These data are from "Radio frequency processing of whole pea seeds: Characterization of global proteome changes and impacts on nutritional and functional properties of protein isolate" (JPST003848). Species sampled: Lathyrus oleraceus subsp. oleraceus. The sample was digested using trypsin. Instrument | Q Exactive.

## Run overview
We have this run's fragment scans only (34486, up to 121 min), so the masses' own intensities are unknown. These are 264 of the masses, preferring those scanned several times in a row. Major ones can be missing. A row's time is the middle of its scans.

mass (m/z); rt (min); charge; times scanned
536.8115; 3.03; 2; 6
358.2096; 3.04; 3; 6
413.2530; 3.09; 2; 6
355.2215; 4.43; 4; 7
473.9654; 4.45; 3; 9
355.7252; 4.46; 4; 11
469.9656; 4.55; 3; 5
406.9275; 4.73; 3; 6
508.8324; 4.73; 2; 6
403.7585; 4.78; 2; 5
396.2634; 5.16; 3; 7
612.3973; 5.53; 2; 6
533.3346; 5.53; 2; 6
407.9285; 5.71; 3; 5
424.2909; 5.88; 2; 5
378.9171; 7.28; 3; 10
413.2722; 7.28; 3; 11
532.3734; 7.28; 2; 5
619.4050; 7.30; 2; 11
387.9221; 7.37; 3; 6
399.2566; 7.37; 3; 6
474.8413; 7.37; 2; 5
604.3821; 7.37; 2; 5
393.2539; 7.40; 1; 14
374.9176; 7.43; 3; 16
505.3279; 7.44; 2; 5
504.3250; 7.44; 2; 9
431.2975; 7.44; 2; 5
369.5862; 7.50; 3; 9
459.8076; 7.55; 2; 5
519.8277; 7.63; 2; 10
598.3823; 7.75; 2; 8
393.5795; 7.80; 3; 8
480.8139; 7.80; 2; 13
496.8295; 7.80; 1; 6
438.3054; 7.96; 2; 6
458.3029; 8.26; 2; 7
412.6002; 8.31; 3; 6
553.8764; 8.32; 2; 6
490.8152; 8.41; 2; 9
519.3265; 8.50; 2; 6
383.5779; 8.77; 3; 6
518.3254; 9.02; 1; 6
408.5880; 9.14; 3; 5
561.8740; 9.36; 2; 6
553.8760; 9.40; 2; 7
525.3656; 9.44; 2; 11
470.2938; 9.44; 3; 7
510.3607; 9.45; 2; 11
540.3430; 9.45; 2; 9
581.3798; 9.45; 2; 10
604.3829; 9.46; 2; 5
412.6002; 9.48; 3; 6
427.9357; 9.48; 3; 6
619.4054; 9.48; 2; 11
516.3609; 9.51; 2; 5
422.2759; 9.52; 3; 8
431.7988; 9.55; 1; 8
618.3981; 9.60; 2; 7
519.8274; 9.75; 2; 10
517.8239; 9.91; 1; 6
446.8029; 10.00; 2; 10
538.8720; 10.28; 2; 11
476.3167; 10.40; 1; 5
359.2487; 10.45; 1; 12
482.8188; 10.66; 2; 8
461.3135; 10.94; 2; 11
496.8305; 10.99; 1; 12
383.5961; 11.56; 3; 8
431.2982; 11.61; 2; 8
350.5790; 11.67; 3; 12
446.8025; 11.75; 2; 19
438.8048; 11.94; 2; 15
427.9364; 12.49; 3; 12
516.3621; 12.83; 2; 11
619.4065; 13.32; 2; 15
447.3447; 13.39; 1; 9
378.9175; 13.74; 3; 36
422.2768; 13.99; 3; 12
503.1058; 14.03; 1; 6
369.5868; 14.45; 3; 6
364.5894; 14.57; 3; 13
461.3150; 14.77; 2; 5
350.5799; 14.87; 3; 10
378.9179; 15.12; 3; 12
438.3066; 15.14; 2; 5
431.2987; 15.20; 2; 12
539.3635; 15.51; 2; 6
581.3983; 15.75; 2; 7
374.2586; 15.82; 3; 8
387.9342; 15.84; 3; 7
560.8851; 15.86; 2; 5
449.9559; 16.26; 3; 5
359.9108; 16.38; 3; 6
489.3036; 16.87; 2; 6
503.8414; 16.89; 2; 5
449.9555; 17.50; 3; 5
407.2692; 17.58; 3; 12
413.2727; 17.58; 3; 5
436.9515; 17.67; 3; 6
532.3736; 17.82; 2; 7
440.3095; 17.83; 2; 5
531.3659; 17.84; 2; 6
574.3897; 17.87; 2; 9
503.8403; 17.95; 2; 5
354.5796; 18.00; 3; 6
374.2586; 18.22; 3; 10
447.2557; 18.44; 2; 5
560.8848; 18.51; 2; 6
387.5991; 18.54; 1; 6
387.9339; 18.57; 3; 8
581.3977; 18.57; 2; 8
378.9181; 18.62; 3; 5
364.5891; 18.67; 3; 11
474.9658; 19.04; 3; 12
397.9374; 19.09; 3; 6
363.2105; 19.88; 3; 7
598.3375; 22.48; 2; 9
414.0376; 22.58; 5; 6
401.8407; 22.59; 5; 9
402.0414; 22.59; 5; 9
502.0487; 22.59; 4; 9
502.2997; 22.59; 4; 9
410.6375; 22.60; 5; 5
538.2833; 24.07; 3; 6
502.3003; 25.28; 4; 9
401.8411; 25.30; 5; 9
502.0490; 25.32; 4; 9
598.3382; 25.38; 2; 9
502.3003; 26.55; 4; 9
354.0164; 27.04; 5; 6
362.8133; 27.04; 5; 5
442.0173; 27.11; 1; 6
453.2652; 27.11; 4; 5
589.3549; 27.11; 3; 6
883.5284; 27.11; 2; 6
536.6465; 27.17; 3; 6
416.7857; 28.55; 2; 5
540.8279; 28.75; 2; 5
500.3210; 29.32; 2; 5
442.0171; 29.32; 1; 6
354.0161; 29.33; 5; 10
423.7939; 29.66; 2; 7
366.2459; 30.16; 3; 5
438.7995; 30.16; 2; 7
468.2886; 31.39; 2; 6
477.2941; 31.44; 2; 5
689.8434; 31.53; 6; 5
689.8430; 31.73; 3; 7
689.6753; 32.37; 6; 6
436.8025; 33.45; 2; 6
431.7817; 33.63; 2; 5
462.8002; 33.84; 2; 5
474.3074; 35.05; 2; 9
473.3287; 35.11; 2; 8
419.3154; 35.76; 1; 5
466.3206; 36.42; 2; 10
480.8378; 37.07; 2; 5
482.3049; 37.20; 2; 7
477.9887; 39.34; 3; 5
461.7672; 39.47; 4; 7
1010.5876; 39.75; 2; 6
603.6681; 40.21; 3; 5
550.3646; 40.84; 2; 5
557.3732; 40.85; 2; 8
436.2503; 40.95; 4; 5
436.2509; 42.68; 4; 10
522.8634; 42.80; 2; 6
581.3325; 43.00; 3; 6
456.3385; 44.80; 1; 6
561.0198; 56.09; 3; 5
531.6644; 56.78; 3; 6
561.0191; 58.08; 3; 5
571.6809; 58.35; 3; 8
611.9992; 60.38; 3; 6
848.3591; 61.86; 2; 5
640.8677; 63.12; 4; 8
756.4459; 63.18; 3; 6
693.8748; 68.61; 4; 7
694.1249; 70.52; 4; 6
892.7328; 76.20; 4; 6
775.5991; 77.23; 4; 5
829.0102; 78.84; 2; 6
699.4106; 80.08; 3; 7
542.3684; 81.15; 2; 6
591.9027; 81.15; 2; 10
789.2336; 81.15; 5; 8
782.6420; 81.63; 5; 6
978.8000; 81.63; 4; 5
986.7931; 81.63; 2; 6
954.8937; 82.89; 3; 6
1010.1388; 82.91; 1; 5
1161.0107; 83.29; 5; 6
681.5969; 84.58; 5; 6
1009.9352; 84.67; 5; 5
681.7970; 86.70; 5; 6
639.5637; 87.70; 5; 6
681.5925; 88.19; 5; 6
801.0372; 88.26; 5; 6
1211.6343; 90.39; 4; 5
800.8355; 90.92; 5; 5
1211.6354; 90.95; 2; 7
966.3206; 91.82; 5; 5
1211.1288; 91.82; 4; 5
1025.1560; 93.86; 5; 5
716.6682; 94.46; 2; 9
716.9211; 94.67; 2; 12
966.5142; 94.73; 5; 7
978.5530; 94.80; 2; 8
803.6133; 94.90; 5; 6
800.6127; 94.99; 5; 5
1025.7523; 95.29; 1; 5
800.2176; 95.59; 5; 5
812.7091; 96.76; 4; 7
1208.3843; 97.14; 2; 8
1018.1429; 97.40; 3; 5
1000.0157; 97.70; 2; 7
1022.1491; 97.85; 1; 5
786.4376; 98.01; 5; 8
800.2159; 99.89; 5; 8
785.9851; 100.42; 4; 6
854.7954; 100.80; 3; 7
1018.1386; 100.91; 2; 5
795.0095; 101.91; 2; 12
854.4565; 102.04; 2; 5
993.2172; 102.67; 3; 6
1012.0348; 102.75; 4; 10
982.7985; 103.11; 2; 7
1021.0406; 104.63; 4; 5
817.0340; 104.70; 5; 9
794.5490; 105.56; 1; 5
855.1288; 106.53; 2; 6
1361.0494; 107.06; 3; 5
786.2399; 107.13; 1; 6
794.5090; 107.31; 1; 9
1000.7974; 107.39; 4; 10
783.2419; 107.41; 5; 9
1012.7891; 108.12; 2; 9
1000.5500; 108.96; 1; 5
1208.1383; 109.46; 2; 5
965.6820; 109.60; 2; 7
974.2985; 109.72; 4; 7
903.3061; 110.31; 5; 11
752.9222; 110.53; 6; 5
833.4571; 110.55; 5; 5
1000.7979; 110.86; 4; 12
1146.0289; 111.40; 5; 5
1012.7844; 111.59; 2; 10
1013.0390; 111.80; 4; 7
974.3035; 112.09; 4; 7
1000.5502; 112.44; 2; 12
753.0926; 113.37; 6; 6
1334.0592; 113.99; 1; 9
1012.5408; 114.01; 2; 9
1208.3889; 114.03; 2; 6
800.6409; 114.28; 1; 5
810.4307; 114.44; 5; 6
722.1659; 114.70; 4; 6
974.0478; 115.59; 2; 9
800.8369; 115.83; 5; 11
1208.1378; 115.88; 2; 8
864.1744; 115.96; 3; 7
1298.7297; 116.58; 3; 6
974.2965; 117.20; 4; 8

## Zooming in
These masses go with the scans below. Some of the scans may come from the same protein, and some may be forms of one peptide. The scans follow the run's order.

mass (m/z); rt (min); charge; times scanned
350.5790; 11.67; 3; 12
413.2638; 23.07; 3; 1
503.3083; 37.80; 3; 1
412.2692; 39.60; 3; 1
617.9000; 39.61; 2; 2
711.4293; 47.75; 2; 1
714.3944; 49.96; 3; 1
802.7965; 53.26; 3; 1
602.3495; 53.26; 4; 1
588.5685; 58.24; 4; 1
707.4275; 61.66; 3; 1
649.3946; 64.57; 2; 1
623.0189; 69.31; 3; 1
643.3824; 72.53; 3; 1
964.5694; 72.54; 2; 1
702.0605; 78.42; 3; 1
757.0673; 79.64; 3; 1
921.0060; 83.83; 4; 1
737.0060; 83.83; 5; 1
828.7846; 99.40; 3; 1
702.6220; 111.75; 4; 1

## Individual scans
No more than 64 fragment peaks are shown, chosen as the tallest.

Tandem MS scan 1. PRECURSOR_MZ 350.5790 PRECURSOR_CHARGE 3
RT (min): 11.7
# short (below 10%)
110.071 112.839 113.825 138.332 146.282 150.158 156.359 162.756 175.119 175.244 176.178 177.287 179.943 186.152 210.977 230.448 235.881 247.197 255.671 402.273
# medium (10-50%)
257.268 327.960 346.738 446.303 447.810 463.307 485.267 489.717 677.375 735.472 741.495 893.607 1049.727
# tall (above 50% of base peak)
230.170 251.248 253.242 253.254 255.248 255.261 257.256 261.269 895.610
Sequences that fit: unassigned

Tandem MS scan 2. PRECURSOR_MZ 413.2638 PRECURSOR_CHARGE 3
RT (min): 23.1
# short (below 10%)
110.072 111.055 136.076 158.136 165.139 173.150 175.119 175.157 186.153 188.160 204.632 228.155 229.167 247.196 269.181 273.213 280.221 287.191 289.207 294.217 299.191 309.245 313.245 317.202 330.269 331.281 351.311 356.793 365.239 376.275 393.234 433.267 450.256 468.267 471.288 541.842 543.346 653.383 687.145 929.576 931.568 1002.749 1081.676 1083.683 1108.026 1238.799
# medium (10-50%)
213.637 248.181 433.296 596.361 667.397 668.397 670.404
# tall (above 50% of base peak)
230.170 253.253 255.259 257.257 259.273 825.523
Sequences that fit: not identified

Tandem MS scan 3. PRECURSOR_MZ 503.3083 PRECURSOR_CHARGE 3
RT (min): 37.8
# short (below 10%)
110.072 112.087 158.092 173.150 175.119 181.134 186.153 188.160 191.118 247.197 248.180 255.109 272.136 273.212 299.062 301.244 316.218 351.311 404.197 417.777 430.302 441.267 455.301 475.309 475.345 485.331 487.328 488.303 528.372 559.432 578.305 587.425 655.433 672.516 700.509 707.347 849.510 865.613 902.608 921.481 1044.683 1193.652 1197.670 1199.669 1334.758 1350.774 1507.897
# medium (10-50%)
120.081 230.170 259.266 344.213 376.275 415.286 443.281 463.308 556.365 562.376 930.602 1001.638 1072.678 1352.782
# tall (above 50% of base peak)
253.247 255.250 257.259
Sequences that fit: {"[+229.1629]-K[+229.1629]LTEAAFNR": "high"}
Peaks accounted for: [(175.119, "y1"), (578.305, "y5"), (707.347, "y6"), (921.481, "y8"), (587.425, "b1"), (700.509, "b2"), (930.602, "b4"), (1001.638, "b5"), (1072.678, "b6"), (158.092, "y1-NH3"), (272.136, "y2-NH3"), (559.432, "a1"), (672.516, "a2"), (902.608, "a4"), (1044.683, "a6"), (1507.897, "prec"), (112.087, "Imm-R-NH3"), (120.081, "Imm-F"), (230.170, "cleaved tag")]

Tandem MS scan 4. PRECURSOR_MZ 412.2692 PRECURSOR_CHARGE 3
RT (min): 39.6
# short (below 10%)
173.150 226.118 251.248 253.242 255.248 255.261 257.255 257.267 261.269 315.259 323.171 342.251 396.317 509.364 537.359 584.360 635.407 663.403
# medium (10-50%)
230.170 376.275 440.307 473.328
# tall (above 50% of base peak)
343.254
Sequences that fit: {"[+229.1629]-LPPPQPK[+229.1629]": "high"}
Peaks accounted for: [(376.275, "y1"), (473.328, "y2"), (343.254, "b1"), (440.307, "b2"), (537.359, "b3"), (584.360, "y3-NH3"), (315.259, "a1"), (509.364, "a3"), (226.118, "int PQ"), (323.171, "int PPQ"), (230.170, "cleaved tag")]

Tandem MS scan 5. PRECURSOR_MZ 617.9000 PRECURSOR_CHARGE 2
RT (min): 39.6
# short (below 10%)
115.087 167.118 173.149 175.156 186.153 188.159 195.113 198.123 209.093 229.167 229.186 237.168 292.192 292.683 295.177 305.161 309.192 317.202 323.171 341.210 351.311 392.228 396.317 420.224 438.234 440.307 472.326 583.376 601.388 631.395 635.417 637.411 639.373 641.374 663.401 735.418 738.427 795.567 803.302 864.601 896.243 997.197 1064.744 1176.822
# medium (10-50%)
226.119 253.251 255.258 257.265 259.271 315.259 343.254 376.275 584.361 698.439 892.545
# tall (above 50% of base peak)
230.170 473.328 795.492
Same neutral mass as scan 4, at another charge and at about the same time. The peaks in common include scan 4's b1, b2, y1 and y2.
Sequences that fit: {"[+229.1629]-LPPPQPK[+229.1629]": "high"}
Peaks accounted for: [(376.275, "y1"), (473.328, "y2"), (601.388, "y3"), (698.439, "y4"), (795.492, "y5"), (892.545, "y6"), (343.254, "b1"), (440.307, "b2"), (583.376, "y3-H2O"), (584.361, "y3-NH3"), (341.210, "y4-NH3++"), (315.259, "a1"), (167.118, "int PP-CO"), (195.113, "int PP"), (198.123, "int PQ-CO"), (226.119, "int PQ"), (323.171, "int PPQ"), (420.224, "int PPPQ"), (230.170, "cleaved tag")]

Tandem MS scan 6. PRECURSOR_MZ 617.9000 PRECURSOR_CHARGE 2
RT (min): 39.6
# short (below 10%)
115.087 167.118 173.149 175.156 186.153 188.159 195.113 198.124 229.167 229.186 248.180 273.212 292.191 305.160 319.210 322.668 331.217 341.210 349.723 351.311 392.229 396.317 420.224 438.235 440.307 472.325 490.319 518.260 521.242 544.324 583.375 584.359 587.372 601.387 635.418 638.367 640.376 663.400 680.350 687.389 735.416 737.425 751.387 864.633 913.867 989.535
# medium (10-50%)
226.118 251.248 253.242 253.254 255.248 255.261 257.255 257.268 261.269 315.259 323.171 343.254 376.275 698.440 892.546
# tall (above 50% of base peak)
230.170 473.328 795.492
Same precursor as scan 5 and at about the same time. Recurring here: that scan's b1, b2, y1, y2, y3, y4, y5 and y6.
Sequences that fit: {"[+229.1629]-LPPPQPK[+229.1629]": "high"}
Peaks accounted for: [(376.275, "y1"), (473.328, "y2"), (601.387, "y3"), (698.440, "y4"), (349.723, "y4++"), (795.492, "y5"), (892.546, "y6"), (343.254, "b1"), (440.307, "b2"), (583.375, "y3-H2O"), (584.359, "y3-NH3"), (341.210, "y4-NH3++"), (315.259, "a1"), (167.118, "int PP-CO"), (195.113, "int PP"), (198.124, "int PQ-CO"), (226.118, "int PQ"), (323.171, "int PPQ"), (420.224, "int PPPQ"), (230.170, "cleaved tag")]

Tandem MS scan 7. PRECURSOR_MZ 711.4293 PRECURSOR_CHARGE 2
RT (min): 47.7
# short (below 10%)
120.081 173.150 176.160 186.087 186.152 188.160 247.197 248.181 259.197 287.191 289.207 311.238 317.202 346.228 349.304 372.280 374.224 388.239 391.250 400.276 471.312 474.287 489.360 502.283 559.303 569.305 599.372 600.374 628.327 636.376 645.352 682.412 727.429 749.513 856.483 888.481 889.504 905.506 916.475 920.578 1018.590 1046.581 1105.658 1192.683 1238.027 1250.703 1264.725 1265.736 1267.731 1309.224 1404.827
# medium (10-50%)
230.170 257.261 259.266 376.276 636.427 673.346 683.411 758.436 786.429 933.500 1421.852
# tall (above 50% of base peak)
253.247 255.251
Sequences that fit: {"[+229.1629]-SGQGNIFIK[+229.1629]": "high"}
Peaks accounted for: [(376.276, "y1"), (489.360, "y2"), (636.427, "y3"), (749.513, "y4"), (920.578, "y6"), (1105.658, "y8"), (317.202, "b1"), (374.224, "b2"), (502.283, "b3"), (559.303, "b4"), (673.346, "b5"), (786.429, "b6"), (933.500, "b7"), (1046.581, "b8"), (916.475, "b7-NH3"), (289.207, "a1"), (346.228, "a2"), (474.287, "a3"), (645.352, "a5"), (758.436, "a6"), (905.506, "a7"), (1018.590, "a8"), (1421.852, "prec"), (120.081, "Imm-F"), (230.170, "cleaved tag")]

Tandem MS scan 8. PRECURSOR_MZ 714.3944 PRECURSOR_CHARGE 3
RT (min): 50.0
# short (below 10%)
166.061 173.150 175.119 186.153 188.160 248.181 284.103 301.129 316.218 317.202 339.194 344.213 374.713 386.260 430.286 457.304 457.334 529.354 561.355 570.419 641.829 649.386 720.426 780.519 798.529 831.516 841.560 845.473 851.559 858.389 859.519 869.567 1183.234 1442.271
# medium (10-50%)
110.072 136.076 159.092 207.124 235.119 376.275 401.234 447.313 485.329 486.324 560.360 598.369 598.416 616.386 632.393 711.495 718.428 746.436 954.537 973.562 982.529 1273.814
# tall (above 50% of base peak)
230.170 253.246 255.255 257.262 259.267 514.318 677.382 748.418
Sequences that fit: no peptide assigned

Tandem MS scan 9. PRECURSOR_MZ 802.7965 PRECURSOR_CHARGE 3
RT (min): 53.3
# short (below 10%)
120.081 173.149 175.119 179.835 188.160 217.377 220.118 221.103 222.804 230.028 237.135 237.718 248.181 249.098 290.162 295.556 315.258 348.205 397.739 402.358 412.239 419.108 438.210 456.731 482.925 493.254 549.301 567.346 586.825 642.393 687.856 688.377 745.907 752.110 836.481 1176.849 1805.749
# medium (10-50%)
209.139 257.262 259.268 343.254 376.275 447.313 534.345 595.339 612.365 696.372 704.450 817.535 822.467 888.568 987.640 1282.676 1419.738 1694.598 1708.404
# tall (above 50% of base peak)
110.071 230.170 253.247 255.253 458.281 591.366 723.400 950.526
Sequences that fit: {"[+229.1629]-LDHQVQFGQHVALLGSAK[+229.1629]": "high"}
Peaks accounted for: [(376.275, "y1"), (447.313, "y2"), (534.345, "y3"), (591.366, "y4"), (704.450, "y5"), (817.535, "y6"), (888.568, "y7"), (987.640, "y8"), (343.254, "b1"), (458.281, "b2"), (595.339, "b3"), (723.400, "b4"), (822.467, "b5"), (950.526, "b6"), (549.301, "b7++"), (1282.676, "b9"), (1419.738, "b10"), (315.258, "a1"), (567.346, "a3"), (209.139, "int HV-CO"), (237.135, "int HV"), (493.254, "int HQVQ"), (110.071, "Imm-H"), (120.081, "Imm-F"), (230.170, "cleaved tag")]

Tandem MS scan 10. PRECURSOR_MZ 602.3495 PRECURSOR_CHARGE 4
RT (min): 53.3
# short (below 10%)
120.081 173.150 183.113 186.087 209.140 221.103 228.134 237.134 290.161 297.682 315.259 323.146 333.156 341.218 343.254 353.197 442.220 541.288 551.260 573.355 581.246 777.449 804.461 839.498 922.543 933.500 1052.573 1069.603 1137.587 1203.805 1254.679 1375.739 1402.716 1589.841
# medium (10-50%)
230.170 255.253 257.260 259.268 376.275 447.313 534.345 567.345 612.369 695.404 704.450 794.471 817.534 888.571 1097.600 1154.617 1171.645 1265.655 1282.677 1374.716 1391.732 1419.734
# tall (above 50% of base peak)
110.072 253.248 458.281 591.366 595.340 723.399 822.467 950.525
Same neutral mass as scan 9, in a different charge state and at about the same time. Shared peaks include scan 9's b10, y1, y2, y3, y4, y5, y6 and y7.
Sequences that fit: {"[+229.1629]-LDHQVQFGQHVALLGSAK[+229.1629]": "high"}
Peaks accounted for: [(376.275, "y1"), (447.313, "y2"), (534.345, "y3"), (591.366, "y4"), (704.450, "y5"), (817.534, "y6"), (888.571, "y7"), (343.254, "b1"), (458.281, "b2"), (595.340, "b3"), (723.399, "b4"), (822.467, "b5"), (950.525, "b6"), (1097.600, "b7"), (1154.617, "b8"), (1282.677, "b9"), (1419.734, "b10"), (1589.841, "b12"), (573.355, "y4-H2O"), (353.197, "b4-H2O++"), (804.461, "b5-H2O"), (933.500, "b6-NH3"), (1137.587, "b8-NH3"), (1265.655, "b9-NH3"), (1402.716, "b10-NH3"), (315.259, "a1"), (567.345, "a3"), (695.404, "a4"), (794.471, "a5"), (1069.603, "a7"), (1254.679, "a9"), (1391.732, "a10"), (186.087, "int GQ"), (209.140, "int HV-CO"), (228.134, "int QV"), (237.134, "int HV"), (323.146, "int GQH"), (333.156, "int QFG"), (110.072, "Imm-H"), (120.081, "Imm-F"), (230.170, "cleaved tag")]

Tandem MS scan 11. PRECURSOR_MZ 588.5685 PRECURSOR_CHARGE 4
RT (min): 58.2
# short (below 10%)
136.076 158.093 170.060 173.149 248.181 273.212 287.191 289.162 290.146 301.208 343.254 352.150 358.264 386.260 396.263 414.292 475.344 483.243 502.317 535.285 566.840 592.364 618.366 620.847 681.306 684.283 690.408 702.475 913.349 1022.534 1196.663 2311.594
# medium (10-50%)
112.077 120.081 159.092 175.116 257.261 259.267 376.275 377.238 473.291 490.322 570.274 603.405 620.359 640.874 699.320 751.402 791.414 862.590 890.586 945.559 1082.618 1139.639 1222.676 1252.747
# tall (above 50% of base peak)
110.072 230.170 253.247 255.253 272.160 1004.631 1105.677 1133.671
Sequences that fit: {"[+229.1629]-FIIVN[+0.9840]QHGTLLWESGHNR": "medium", "[+229.1629]-FIIVNQ[+0.9840]HGTLLWESGHNR": "very low"}
The fragments leave the site open.
Peaks accounted for under the best match: [(175.116, "y1"), (289.162, "y2"), (483.243, "y4"), (570.274, "y5"), (699.320, "y6"), (377.238, "b1"), (490.322, "b2"), (603.405, "b3"), (702.475, "b4"), (945.559, "b6"), (1082.618, "b7"), (1139.639, "b8"), (620.847, "b9++"), (158.093, "y1-NH3"), (681.306, "y6-H2O"), (1222.676, "b9-H2O"), (272.160, "int GTL"), (110.072, "Imm-H"), (120.081, "Imm-F"), (159.092, "Imm-W"), (230.170, "cleaved tag")]

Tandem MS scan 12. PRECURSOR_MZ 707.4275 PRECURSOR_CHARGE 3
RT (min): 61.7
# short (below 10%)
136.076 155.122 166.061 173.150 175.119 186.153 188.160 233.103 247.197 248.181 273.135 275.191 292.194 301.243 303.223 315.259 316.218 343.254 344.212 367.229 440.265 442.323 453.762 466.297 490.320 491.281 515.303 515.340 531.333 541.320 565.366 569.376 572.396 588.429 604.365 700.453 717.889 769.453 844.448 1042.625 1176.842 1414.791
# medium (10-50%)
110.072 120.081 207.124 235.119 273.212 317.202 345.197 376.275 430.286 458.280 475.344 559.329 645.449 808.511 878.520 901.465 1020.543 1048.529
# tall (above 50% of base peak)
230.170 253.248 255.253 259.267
Sequences that fit: {"[+229.1629]-HVVFGHVIEGLDIVK[+229.1629]": "high"}
Peaks accounted for: [(376.275, "y1"), (475.344, "y2"), (588.429, "y3"), (367.229, "b1"), (466.297, "b2"), (565.366, "b3"), (769.453, "b5"), (453.762, "b6++"), (110.072, "Imm-H"), (120.081, "Imm-F"), (230.170, "cleaved tag")]

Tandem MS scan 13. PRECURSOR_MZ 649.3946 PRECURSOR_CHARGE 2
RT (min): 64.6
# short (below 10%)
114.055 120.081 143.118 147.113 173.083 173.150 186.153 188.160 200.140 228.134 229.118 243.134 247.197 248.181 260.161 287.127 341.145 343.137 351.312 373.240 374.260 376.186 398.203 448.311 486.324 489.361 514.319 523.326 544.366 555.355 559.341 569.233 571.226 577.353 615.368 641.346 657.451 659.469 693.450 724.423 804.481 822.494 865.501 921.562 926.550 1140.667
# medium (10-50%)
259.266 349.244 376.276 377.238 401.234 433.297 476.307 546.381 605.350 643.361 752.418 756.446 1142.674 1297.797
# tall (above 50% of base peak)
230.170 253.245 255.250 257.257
Sequences that fit: {"[+229.1629]-FVEFIGK[+229.1629]": "fairly high"}
Peaks accounted for: [(376.276, "y1"), (433.297, "y2"), (546.381, "y3"), (693.450, "y4"), (822.494, "y5"), (921.562, "y6"), (377.238, "b1"), (476.307, "b2"), (605.350, "b3"), (752.418, "b4"), (865.501, "b5"), (804.481, "y5-H2O"), (349.244, "a1"), (448.311, "a2"), (577.353, "a3"), (724.423, "a4"), (1297.797, "prec"), (376.186, "int VEF"), (120.081, "Imm-F"), (230.170, "cleaved tag")]

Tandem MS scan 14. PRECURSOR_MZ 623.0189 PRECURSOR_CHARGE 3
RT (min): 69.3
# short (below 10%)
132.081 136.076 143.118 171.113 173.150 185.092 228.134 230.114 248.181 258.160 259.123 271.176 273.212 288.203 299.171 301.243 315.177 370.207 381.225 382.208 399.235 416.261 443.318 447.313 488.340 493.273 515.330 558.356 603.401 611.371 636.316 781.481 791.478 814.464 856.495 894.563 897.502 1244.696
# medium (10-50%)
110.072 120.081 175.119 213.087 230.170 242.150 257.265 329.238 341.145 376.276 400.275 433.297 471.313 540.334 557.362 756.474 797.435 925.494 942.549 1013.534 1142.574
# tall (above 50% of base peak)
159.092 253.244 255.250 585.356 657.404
Sequences that fit: {"[+229.1629]-VAANPDQWVAAVQLR": "high"}
Peaks accounted for: [(175.119, "y1"), (288.203, "y2"), (416.261, "y3"), (515.330, "y4"), (657.404, "y6"), (756.474, "y7"), (942.549, "y8"), (329.238, "b1"), (400.275, "b2"), (471.313, "b3"), (585.356, "b4"), (797.435, "b6"), (925.494, "b7"), (271.176, "y2-NH3"), (399.235, "y3-NH3"), (301.243, "a1"), (443.318, "a3"), (557.362, "a4"), (897.502, "a7"), (143.118, "int VA-CO"), (171.113, "int VA"), (185.092, "int PD-CO"), (213.087, "int PD"), (228.134, "int VQ"), (242.150, "int QL"), (299.171, "int AVQ"), (341.145, "int PDQ"), (370.207, "int AAVQ"), (159.092, "Imm-W"), (230.170, "cleaved tag")]

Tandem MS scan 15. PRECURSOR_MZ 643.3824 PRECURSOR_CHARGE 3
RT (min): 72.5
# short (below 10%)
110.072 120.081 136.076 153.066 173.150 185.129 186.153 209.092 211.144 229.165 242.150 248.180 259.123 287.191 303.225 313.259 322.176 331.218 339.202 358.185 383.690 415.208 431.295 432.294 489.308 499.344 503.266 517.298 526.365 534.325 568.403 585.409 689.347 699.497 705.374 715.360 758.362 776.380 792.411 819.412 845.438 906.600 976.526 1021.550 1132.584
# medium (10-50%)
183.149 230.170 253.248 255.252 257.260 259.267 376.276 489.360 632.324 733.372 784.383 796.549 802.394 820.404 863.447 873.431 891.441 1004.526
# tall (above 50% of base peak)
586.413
Sequences that fit: {"[+229.1629]-TWDTSALQPLPLK[+229.1629]": "high"}
Peaks accounted for: [(376.276, "y1"), (489.360, "y2"), (586.413, "y3"), (699.497, "y4"), (796.549, "y5"), (331.218, "b1"), (517.298, "b2"), (632.324, "b3"), (733.372, "b4"), (820.404, "b5"), (891.441, "b6"), (1004.526, "b7"), (1132.584, "b8"), (568.403, "y3-H2O"), (715.360, "b4-H2O"), (802.394, "b5-H2O"), (873.431, "b6-H2O"), (303.225, "a1"), (705.374, "a4"), (792.411, "a5"), (863.447, "a6"), (976.526, "a7"), (183.149, "int PL-CO"), (185.129, "int AL"), (211.144, "int PL"), (242.150, "int LQ"), (339.202, "int LQP"), (230.170, "cleaved tag")]

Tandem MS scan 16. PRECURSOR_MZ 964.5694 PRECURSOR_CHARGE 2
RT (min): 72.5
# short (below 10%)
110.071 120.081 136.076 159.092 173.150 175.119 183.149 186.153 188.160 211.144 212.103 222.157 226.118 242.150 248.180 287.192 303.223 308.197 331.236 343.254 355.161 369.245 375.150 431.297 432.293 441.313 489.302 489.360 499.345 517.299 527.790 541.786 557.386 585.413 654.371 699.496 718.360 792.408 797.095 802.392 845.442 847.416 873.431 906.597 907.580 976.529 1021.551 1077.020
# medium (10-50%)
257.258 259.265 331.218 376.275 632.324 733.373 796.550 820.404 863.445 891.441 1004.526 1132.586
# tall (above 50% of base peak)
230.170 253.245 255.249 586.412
Same neutral mass as scan 15, in a different charge state and at about the same time. Recurring here: scan 15's b6, b7, b8, y1, y2, y3, y4 and y5.
Sequences that fit: {"[+229.1629]-TWDTSALQPLPLK[+229.1629]": "high"}
Peaks accounted for: [(376.275, "y1"), (489.360, "y2"), (586.412, "y3"), (699.496, "y4"), (796.550, "y5"), (331.218, "b1"), (517.299, "b2"), (632.324, "b3"), (733.373, "b4"), (820.404, "b5"), (891.441, "b6"), (1004.526, "b7"), (1132.586, "b8"), (907.580, "y6-NH3"), (802.392, "b5-H2O"), (873.431, "b6-H2O"), (303.223, "a1"), (489.302, "a2"), (792.408, "a5"), (863.445, "a6"), (976.529, "a7"), (183.149, "int PL-CO"), (211.144, "int PL"), (226.118, "int QP"), (242.150, "int LQ"), (308.197, "int PLP"), (375.150, "int DTSA"), (159.092, "Imm-W"), (230.170, "cleaved tag")]

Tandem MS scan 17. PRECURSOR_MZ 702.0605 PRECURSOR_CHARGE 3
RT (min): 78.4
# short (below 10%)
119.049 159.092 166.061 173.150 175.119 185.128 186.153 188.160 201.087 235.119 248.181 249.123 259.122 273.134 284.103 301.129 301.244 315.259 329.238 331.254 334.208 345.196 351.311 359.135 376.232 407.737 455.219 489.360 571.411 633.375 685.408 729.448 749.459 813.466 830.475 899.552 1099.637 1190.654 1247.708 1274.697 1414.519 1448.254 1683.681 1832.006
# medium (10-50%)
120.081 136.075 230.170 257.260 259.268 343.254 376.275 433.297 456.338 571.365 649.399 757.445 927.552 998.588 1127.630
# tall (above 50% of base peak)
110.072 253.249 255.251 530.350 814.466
Sequences that fit: {"[+229.1629]-LIDWGLAEFYHPGK[+229.1629]": "high"}
Peaks accounted for: [(376.275, "y1"), (433.297, "y2"), (530.350, "y3"), (334.208, "y4++"), (830.475, "y5"), (343.254, "b1"), (456.338, "b2"), (571.365, "b3"), (757.445, "b4"), (814.466, "b5"), (927.552, "b6"), (998.588, "b7"), (1127.630, "b8"), (1274.697, "b9"), (649.399, "y4-H2O"), (315.259, "a1"), (729.448, "a4"), (899.552, "a6"), (1099.637, "a8"), (185.128, "int LA"), (201.087, "int AE"), (235.119, "int HP"), (273.134, "int YH-CO"), (301.129, "int YH"), (359.135, "int DWG"), (110.072, "Imm-H"), (120.081, "Imm-F"), (136.075, "Imm-Y"), (159.092, "Imm-W"), (230.170, "cleaved tag")]

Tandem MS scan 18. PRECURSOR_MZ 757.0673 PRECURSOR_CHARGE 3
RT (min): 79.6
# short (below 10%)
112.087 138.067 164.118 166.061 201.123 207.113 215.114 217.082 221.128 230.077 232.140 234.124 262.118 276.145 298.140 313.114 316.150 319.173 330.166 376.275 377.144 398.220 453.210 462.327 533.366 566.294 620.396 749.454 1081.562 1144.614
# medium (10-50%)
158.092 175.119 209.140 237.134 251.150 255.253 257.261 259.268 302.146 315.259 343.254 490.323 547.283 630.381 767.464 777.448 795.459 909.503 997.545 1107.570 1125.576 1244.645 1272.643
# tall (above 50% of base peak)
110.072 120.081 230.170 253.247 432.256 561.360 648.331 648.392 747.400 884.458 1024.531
Sequences that fit: {"[+229.1629]-IFASFNDTFIHVTDLSGR": "high"}
Peaks accounted for: [(175.119, "y1"), (232.140, "y2"), (319.173, "y3"), (432.256, "y4"), (547.283, "y5"), (648.331, "y6"), (747.400, "y7"), (884.458, "y8"), (997.545, "y9"), (1144.614, "y10"), (343.254, "b1"), (490.323, "b2"), (561.360, "b3"), (648.392, "b4"), (795.459, "b5"), (909.503, "b6"), (1024.531, "b7"), (1125.576, "b8"), (1272.643, "b9"), (158.092, "y1-NH3"), (215.114, "y2-NH3"), (302.146, "y3-NH3"), (630.381, "b4-H2O"), (777.448, "b5-H2O"), (1107.570, "b8-H2O"), (315.259, "a1"), (462.327, "a2"), (533.366, "a3"), (620.396, "a4"), (767.464, "a5"), (1244.645, "a9"), (201.123, "int VT"), (209.140, "int HV-CO"), (217.082, "int DT"), (230.077, "int ND"), (234.124, "int FN-CO"), (237.134, "int HV"), (251.150, "int IH"), (262.118, "int FN"), (298.140, "int VTD-H2O"), (316.150, "int VTD"), (330.166, "int TDL"), (377.144, "int FND"), (398.220, "int FIH"), (453.210, "int FASF"), (110.072, "Imm-H"), (112.087, "Imm-R-NH3"), (120.081, "Imm-F"), (230.170, "cleaved tag")]

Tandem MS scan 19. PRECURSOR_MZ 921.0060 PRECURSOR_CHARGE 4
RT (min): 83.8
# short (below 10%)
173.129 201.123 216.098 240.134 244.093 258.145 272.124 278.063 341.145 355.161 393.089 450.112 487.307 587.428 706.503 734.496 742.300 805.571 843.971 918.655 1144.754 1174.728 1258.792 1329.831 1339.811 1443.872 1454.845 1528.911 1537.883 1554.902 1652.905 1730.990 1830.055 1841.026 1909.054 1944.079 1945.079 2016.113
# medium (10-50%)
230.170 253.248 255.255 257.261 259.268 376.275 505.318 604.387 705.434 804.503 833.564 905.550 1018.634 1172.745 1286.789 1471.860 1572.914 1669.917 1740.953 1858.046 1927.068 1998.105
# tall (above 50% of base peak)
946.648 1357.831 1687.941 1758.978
Sequences that fit: {"[+229.1629]-K[+229.1629]FVLPENANTDAVSAVC[+45.9877]QDGVLTVTVEK[+229.1629]": "fairly high"}
Peaks accounted for: [(376.275, "y1"), (505.318, "y2"), (604.387, "y3"), (705.434, "y4"), (804.503, "y5"), (905.550, "y6"), (1018.634, "y7"), (1174.728, "y9"), (587.428, "b1"), (734.496, "b2"), (833.564, "b3"), (946.648, "b4"), (1172.745, "b6"), (1286.789, "b7"), (1357.831, "b8"), (1471.860, "b9"), (1572.914, "b10"), (1687.941, "b11"), (1758.978, "b12"), (1858.046, "b13"), (1945.079, "b14"), (2016.113, "b15"), (487.307, "y2-H2O"), (1339.811, "b8-H2O"), (1454.845, "b9-NH3"), (1554.902, "b10-H2O"), (1669.917, "b11-H2O"), (1740.953, "b12-H2O"), (1841.026, "b13-NH3"), (1927.068, "b14-H2O"), (1998.105, "b15-H2O"), (706.503, "a2"), (805.571, "a3"), (918.655, "a4"), (1144.754, "a6"), (1258.792, "a7"), (1329.831, "a8"), (1443.872, "a9"), (1730.990, "a12"), (1830.055, "a13"), (173.129, "int TV-CO"), (201.123, "int TV"), (216.098, "int NT"), (240.134, "int AVS-H2O"), (244.093, "int EN"), (258.145, "int AVS"), (272.124, "int DGV"), (278.063, "int C[+45.9877]Q"), (341.145, "int PEN"), (393.089, "int C[+45.9877]QD"), (450.112, "int C[+45.9877]QDG"), (230.170, "cleaved tag")]

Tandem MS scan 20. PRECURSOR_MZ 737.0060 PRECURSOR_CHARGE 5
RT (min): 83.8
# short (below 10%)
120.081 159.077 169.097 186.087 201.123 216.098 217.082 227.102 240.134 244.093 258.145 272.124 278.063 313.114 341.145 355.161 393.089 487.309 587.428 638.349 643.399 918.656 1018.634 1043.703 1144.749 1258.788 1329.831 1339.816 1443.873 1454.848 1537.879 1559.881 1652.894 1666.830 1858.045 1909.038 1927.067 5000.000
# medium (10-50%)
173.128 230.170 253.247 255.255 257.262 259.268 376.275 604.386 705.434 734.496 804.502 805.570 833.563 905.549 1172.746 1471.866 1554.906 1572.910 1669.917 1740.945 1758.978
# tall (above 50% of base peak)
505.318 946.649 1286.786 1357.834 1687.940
The same neutral mass as scan 19, in a different charge state and at about the same time. Recurring here: scan 19's b13, y1, y2, y3, y4, y5, y6 and y7.
Sequences that fit: {"[+229.1629]-K[+229.1629]FVLPENANTDAVSAVC[+45.9877]QDGVLTVTVEK[+229.1629]": "fairly high"}
Peaks accounted for: [(376.275, "y1"), (505.318, "y2"), (604.386, "y3"), (705.434, "y4"), (804.502, "y5"), (905.549, "y6"), (1018.634, "y7"), (587.428, "b1"), (734.496, "b2"), (833.563, "b3"), (946.649, "b4"), (1043.703, "b5"), (1172.746, "b6"), (1286.786, "b7"), (1357.834, "b8"), (1471.866, "b9"), (1572.910, "b10"), (1687.940, "b11"), (1758.978, "b12"), (1858.045, "b13"), (487.309, "y2-H2O"), (1339.816, "b8-H2O"), (1454.848, "b9-NH3"), (1554.906, "b10-H2O"), (1669.917, "b11-H2O"), (1927.067, "b14-H2O"), (805.570, "a3"), (918.656, "a4"), (1144.749, "a6"), (1258.788, "a7"), (1329.831, "a8"), (1443.873, "a9"), (159.077, "int SA"), (173.128, "int TV-CO"), (186.087, "int NA"), (201.123, "int TV"), (216.098, "int NT"), (217.082, "int TD"), (227.102, "int PE"), (240.134, "int AVS-H2O"), (244.093, "int EN"), (258.145, "int AVS"), (272.124, "int DGV"), (278.063, "int C[+45.9877]Q"), (341.145, "int PEN"), (393.089, "int C[+45.9877]QD"), (120.081, "Imm-F"), (230.170, "cleaved tag")]

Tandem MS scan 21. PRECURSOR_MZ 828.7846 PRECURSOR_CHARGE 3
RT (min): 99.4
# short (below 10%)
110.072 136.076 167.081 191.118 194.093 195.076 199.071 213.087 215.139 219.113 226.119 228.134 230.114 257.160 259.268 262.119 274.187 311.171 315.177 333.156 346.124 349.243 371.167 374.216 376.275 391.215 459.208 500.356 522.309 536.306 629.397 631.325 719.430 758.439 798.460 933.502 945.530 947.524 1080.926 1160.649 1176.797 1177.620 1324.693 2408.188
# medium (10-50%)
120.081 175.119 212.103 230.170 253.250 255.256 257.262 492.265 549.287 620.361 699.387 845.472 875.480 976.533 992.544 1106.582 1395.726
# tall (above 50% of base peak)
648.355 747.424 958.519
Sequences that fit: {"[+229.1629]-FDGVVQTLAFANFSEELIVR": "high"}
Peaks accounted for: [(175.119, "y1"), (274.187, "y2"), (500.356, "y4"), (629.397, "y5"), (758.439, "y6"), (845.472, "y7"), (992.544, "y8"), (1106.582, "y9"), (1177.620, "y10"), (1324.693, "y11"), (1395.726, "y12"), (492.265, "b2"), (549.287, "b3"), (648.355, "b4"), (747.424, "b5"), (875.480, "b6"), (976.533, "b7"), (1160.649, "b9"), (257.160, "y2-NH3"), (958.519, "b7-H2O"), (349.243, "a1"), (620.361, "a4"), (719.430, "a5"), (191.118, "int AF-CO"), (212.103, "int QT-H2O"), (215.139, "int TL"), (219.113, "int AF"), (228.134, "int VQ"), (230.114, "int QT"), (262.119, "int NF"), (333.156, "int FAN"), (346.124, "int SEE"), (459.208, "int SEEL"), (120.081, "Imm-F"), (230.170, "cleaved tag")]

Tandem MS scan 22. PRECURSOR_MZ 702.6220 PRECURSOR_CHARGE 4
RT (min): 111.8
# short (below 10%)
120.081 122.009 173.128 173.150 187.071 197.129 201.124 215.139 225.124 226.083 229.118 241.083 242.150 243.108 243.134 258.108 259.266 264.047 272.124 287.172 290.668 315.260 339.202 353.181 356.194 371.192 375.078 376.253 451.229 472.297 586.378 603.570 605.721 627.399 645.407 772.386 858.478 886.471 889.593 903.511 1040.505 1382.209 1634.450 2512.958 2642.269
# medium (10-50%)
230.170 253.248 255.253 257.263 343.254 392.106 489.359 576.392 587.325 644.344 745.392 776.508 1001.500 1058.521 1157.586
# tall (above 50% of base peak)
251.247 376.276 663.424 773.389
Sequences that fit: {"[+229.1629]-LEDGELDGVC[+45.9877]NQLQELISSLK[+229.1629]": "fairly high"}
Peaks accounted for: [(376.276, "y1"), (489.359, "y2"), (576.392, "y3"), (663.424, "y4"), (776.508, "y5"), (889.593, "y6"), (343.254, "b1"), (472.297, "b2"), (587.325, "b3"), (644.344, "b4"), (773.389, "b5"), (886.471, "b6"), (1001.500, "b7"), (1058.521, "b8"), (1157.586, "b9"), (645.407, "y4-H2O"), (1040.505, "b8-H2O"), (315.260, "a1"), (745.392, "a5"), (858.478, "a6"), (173.128, "int IS-CO"), (187.071, "int GE"), (201.124, "int IS"), (215.139, "int EL-CO"), (225.124, "int EL-H2O"), (229.118, "int LD"), (242.150, "int QL"), (243.108, "int NQ"), (243.134, "int EL"), (258.108, "int QE"), (264.047, "int C[+45.9877]N"), (272.124, "int DGV"), (353.181, "int LQE-H2O"), (356.194, "int NQL"), (371.192, "int LQE"), (392.106, "int C[+45.9877]NQ"), (230.170, "cleaved tag")]

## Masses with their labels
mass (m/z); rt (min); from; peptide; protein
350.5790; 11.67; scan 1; unlabelled; -
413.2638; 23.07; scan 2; unlabelled; -
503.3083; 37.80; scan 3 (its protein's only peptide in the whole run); [+229.1629]-K[+229.1629]LTEAAFNR; protein-serine/threonine phosphatase (A0A9D4WQ20) (rests on one peptide)
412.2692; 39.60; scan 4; [+229.1629]-LPPPQPK[+229.1629]; SHSP domain-containing protein (A0A9D4W3E6)
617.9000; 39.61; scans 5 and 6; [+229.1629]-LPPPQPK[+229.1629]; SHSP domain-containing protein (A0A9D4W3E6)
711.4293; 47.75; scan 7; [+229.1629]-SGQGNIFIK[+229.1629]; Polyadenylate-binding protein (A0A9D4VN47)
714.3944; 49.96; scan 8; unlabelled; -
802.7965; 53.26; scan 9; [+229.1629]-LDHQVQFGQHVALLGSAK[+229.1629]; CBM20 domain-containing protein (A0A9D4WIK2)
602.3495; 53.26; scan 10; [+229.1629]-LDHQVQFGQHVALLGSAK[+229.1629]; CBM20 domain-containing protein (A0A9D4WIK2)
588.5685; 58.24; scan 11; [+229.1629]-FIIVN[+0.9840]QHGTLLWESGHNR (site uncertain); CBM20 domain-containing protein (A0A9D4WIK2)
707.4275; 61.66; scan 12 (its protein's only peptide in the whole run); [+229.1629]-HVVFGHVIEGLDIVK[+229.1629]; Peptidyl-prolyl cis-trans isomerase (A0A9D4WB51) (rests on one peptide)
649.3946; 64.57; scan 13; [+229.1629]-FVEFIGK[+229.1629]; 60S ribosomal export protein NMD3 (A0A9D5AGB4)
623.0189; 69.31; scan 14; [+229.1629]-VAANPDQWVAAVQLR; 60S ribosomal export protein NMD3 (A0A9D5AGB4)
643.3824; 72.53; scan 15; [+229.1629]-TWDTSALQPLPLK[+229.1629]; CBM20 domain-containing protein (A0A9D4WIK2)
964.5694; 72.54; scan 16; [+229.1629]-TWDTSALQPLPLK[+229.1629]; CBM20 domain-containing protein (A0A9D4WIK2)
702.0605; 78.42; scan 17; [+229.1629]-LIDWGLAEFYHPGK[+229.1629]; Casein kinase II subunit alpha (A0A9D4XBE4)
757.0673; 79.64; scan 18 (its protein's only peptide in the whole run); [+229.1629]-IFASFNDTFIHVTDLSGR; 40S ribosomal protein S14 (A0A9D5H085) (rests on one peptide)
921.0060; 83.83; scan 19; [+229.1629]-K[+229.1629]FVLPENANTDAVSAVC[+45.9877]QDGVLTVTVEK[+229.1629]; SHSP domain-containing protein (A0A9D4W3E6)
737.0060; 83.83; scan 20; [+229.1629]-K[+229.1629]FVLPENANTDAVSAVC[+45.9877]QDGVLTVTVEK[+229.1629]; SHSP domain-containing protein (A0A9D4W3E6)
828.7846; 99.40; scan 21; [+229.1629]-FDGVVQTLAFANFSEELIVR; CBM20 domain-containing protein (A0A9D4WIK2)
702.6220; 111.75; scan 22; [+229.1629]-LEDGELDGVC[+45.9877]NQLQELISSLK[+229.1629]; CBM20 domain-containing protein (A0A9D4WIK2)

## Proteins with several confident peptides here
- Scans 4, 5, 6, 19 and 20: 2 peptides of SHSP domain-containing protein (KIW84_060603, A0A9D4W3E6). These scans cover residues 116-150 of its 160 residues.
- Scans 9, 10, 11, 15, 16, 21 and 22: 5 peptides of CBM20 domain-containing protein (KIW84_066600, A0A9D4WIK2). These scans cover residues 76-93, 127-144, 230-242, 920-940 and 1082-1101 of its 1172 residues.
- Scans 13 and 14: 2 peptides of 60S ribosomal export protein NMD3 (KIW84_053505, A0A9D5AGB4). These scans cover residues 151-165 and 213-219 of its 508 residues.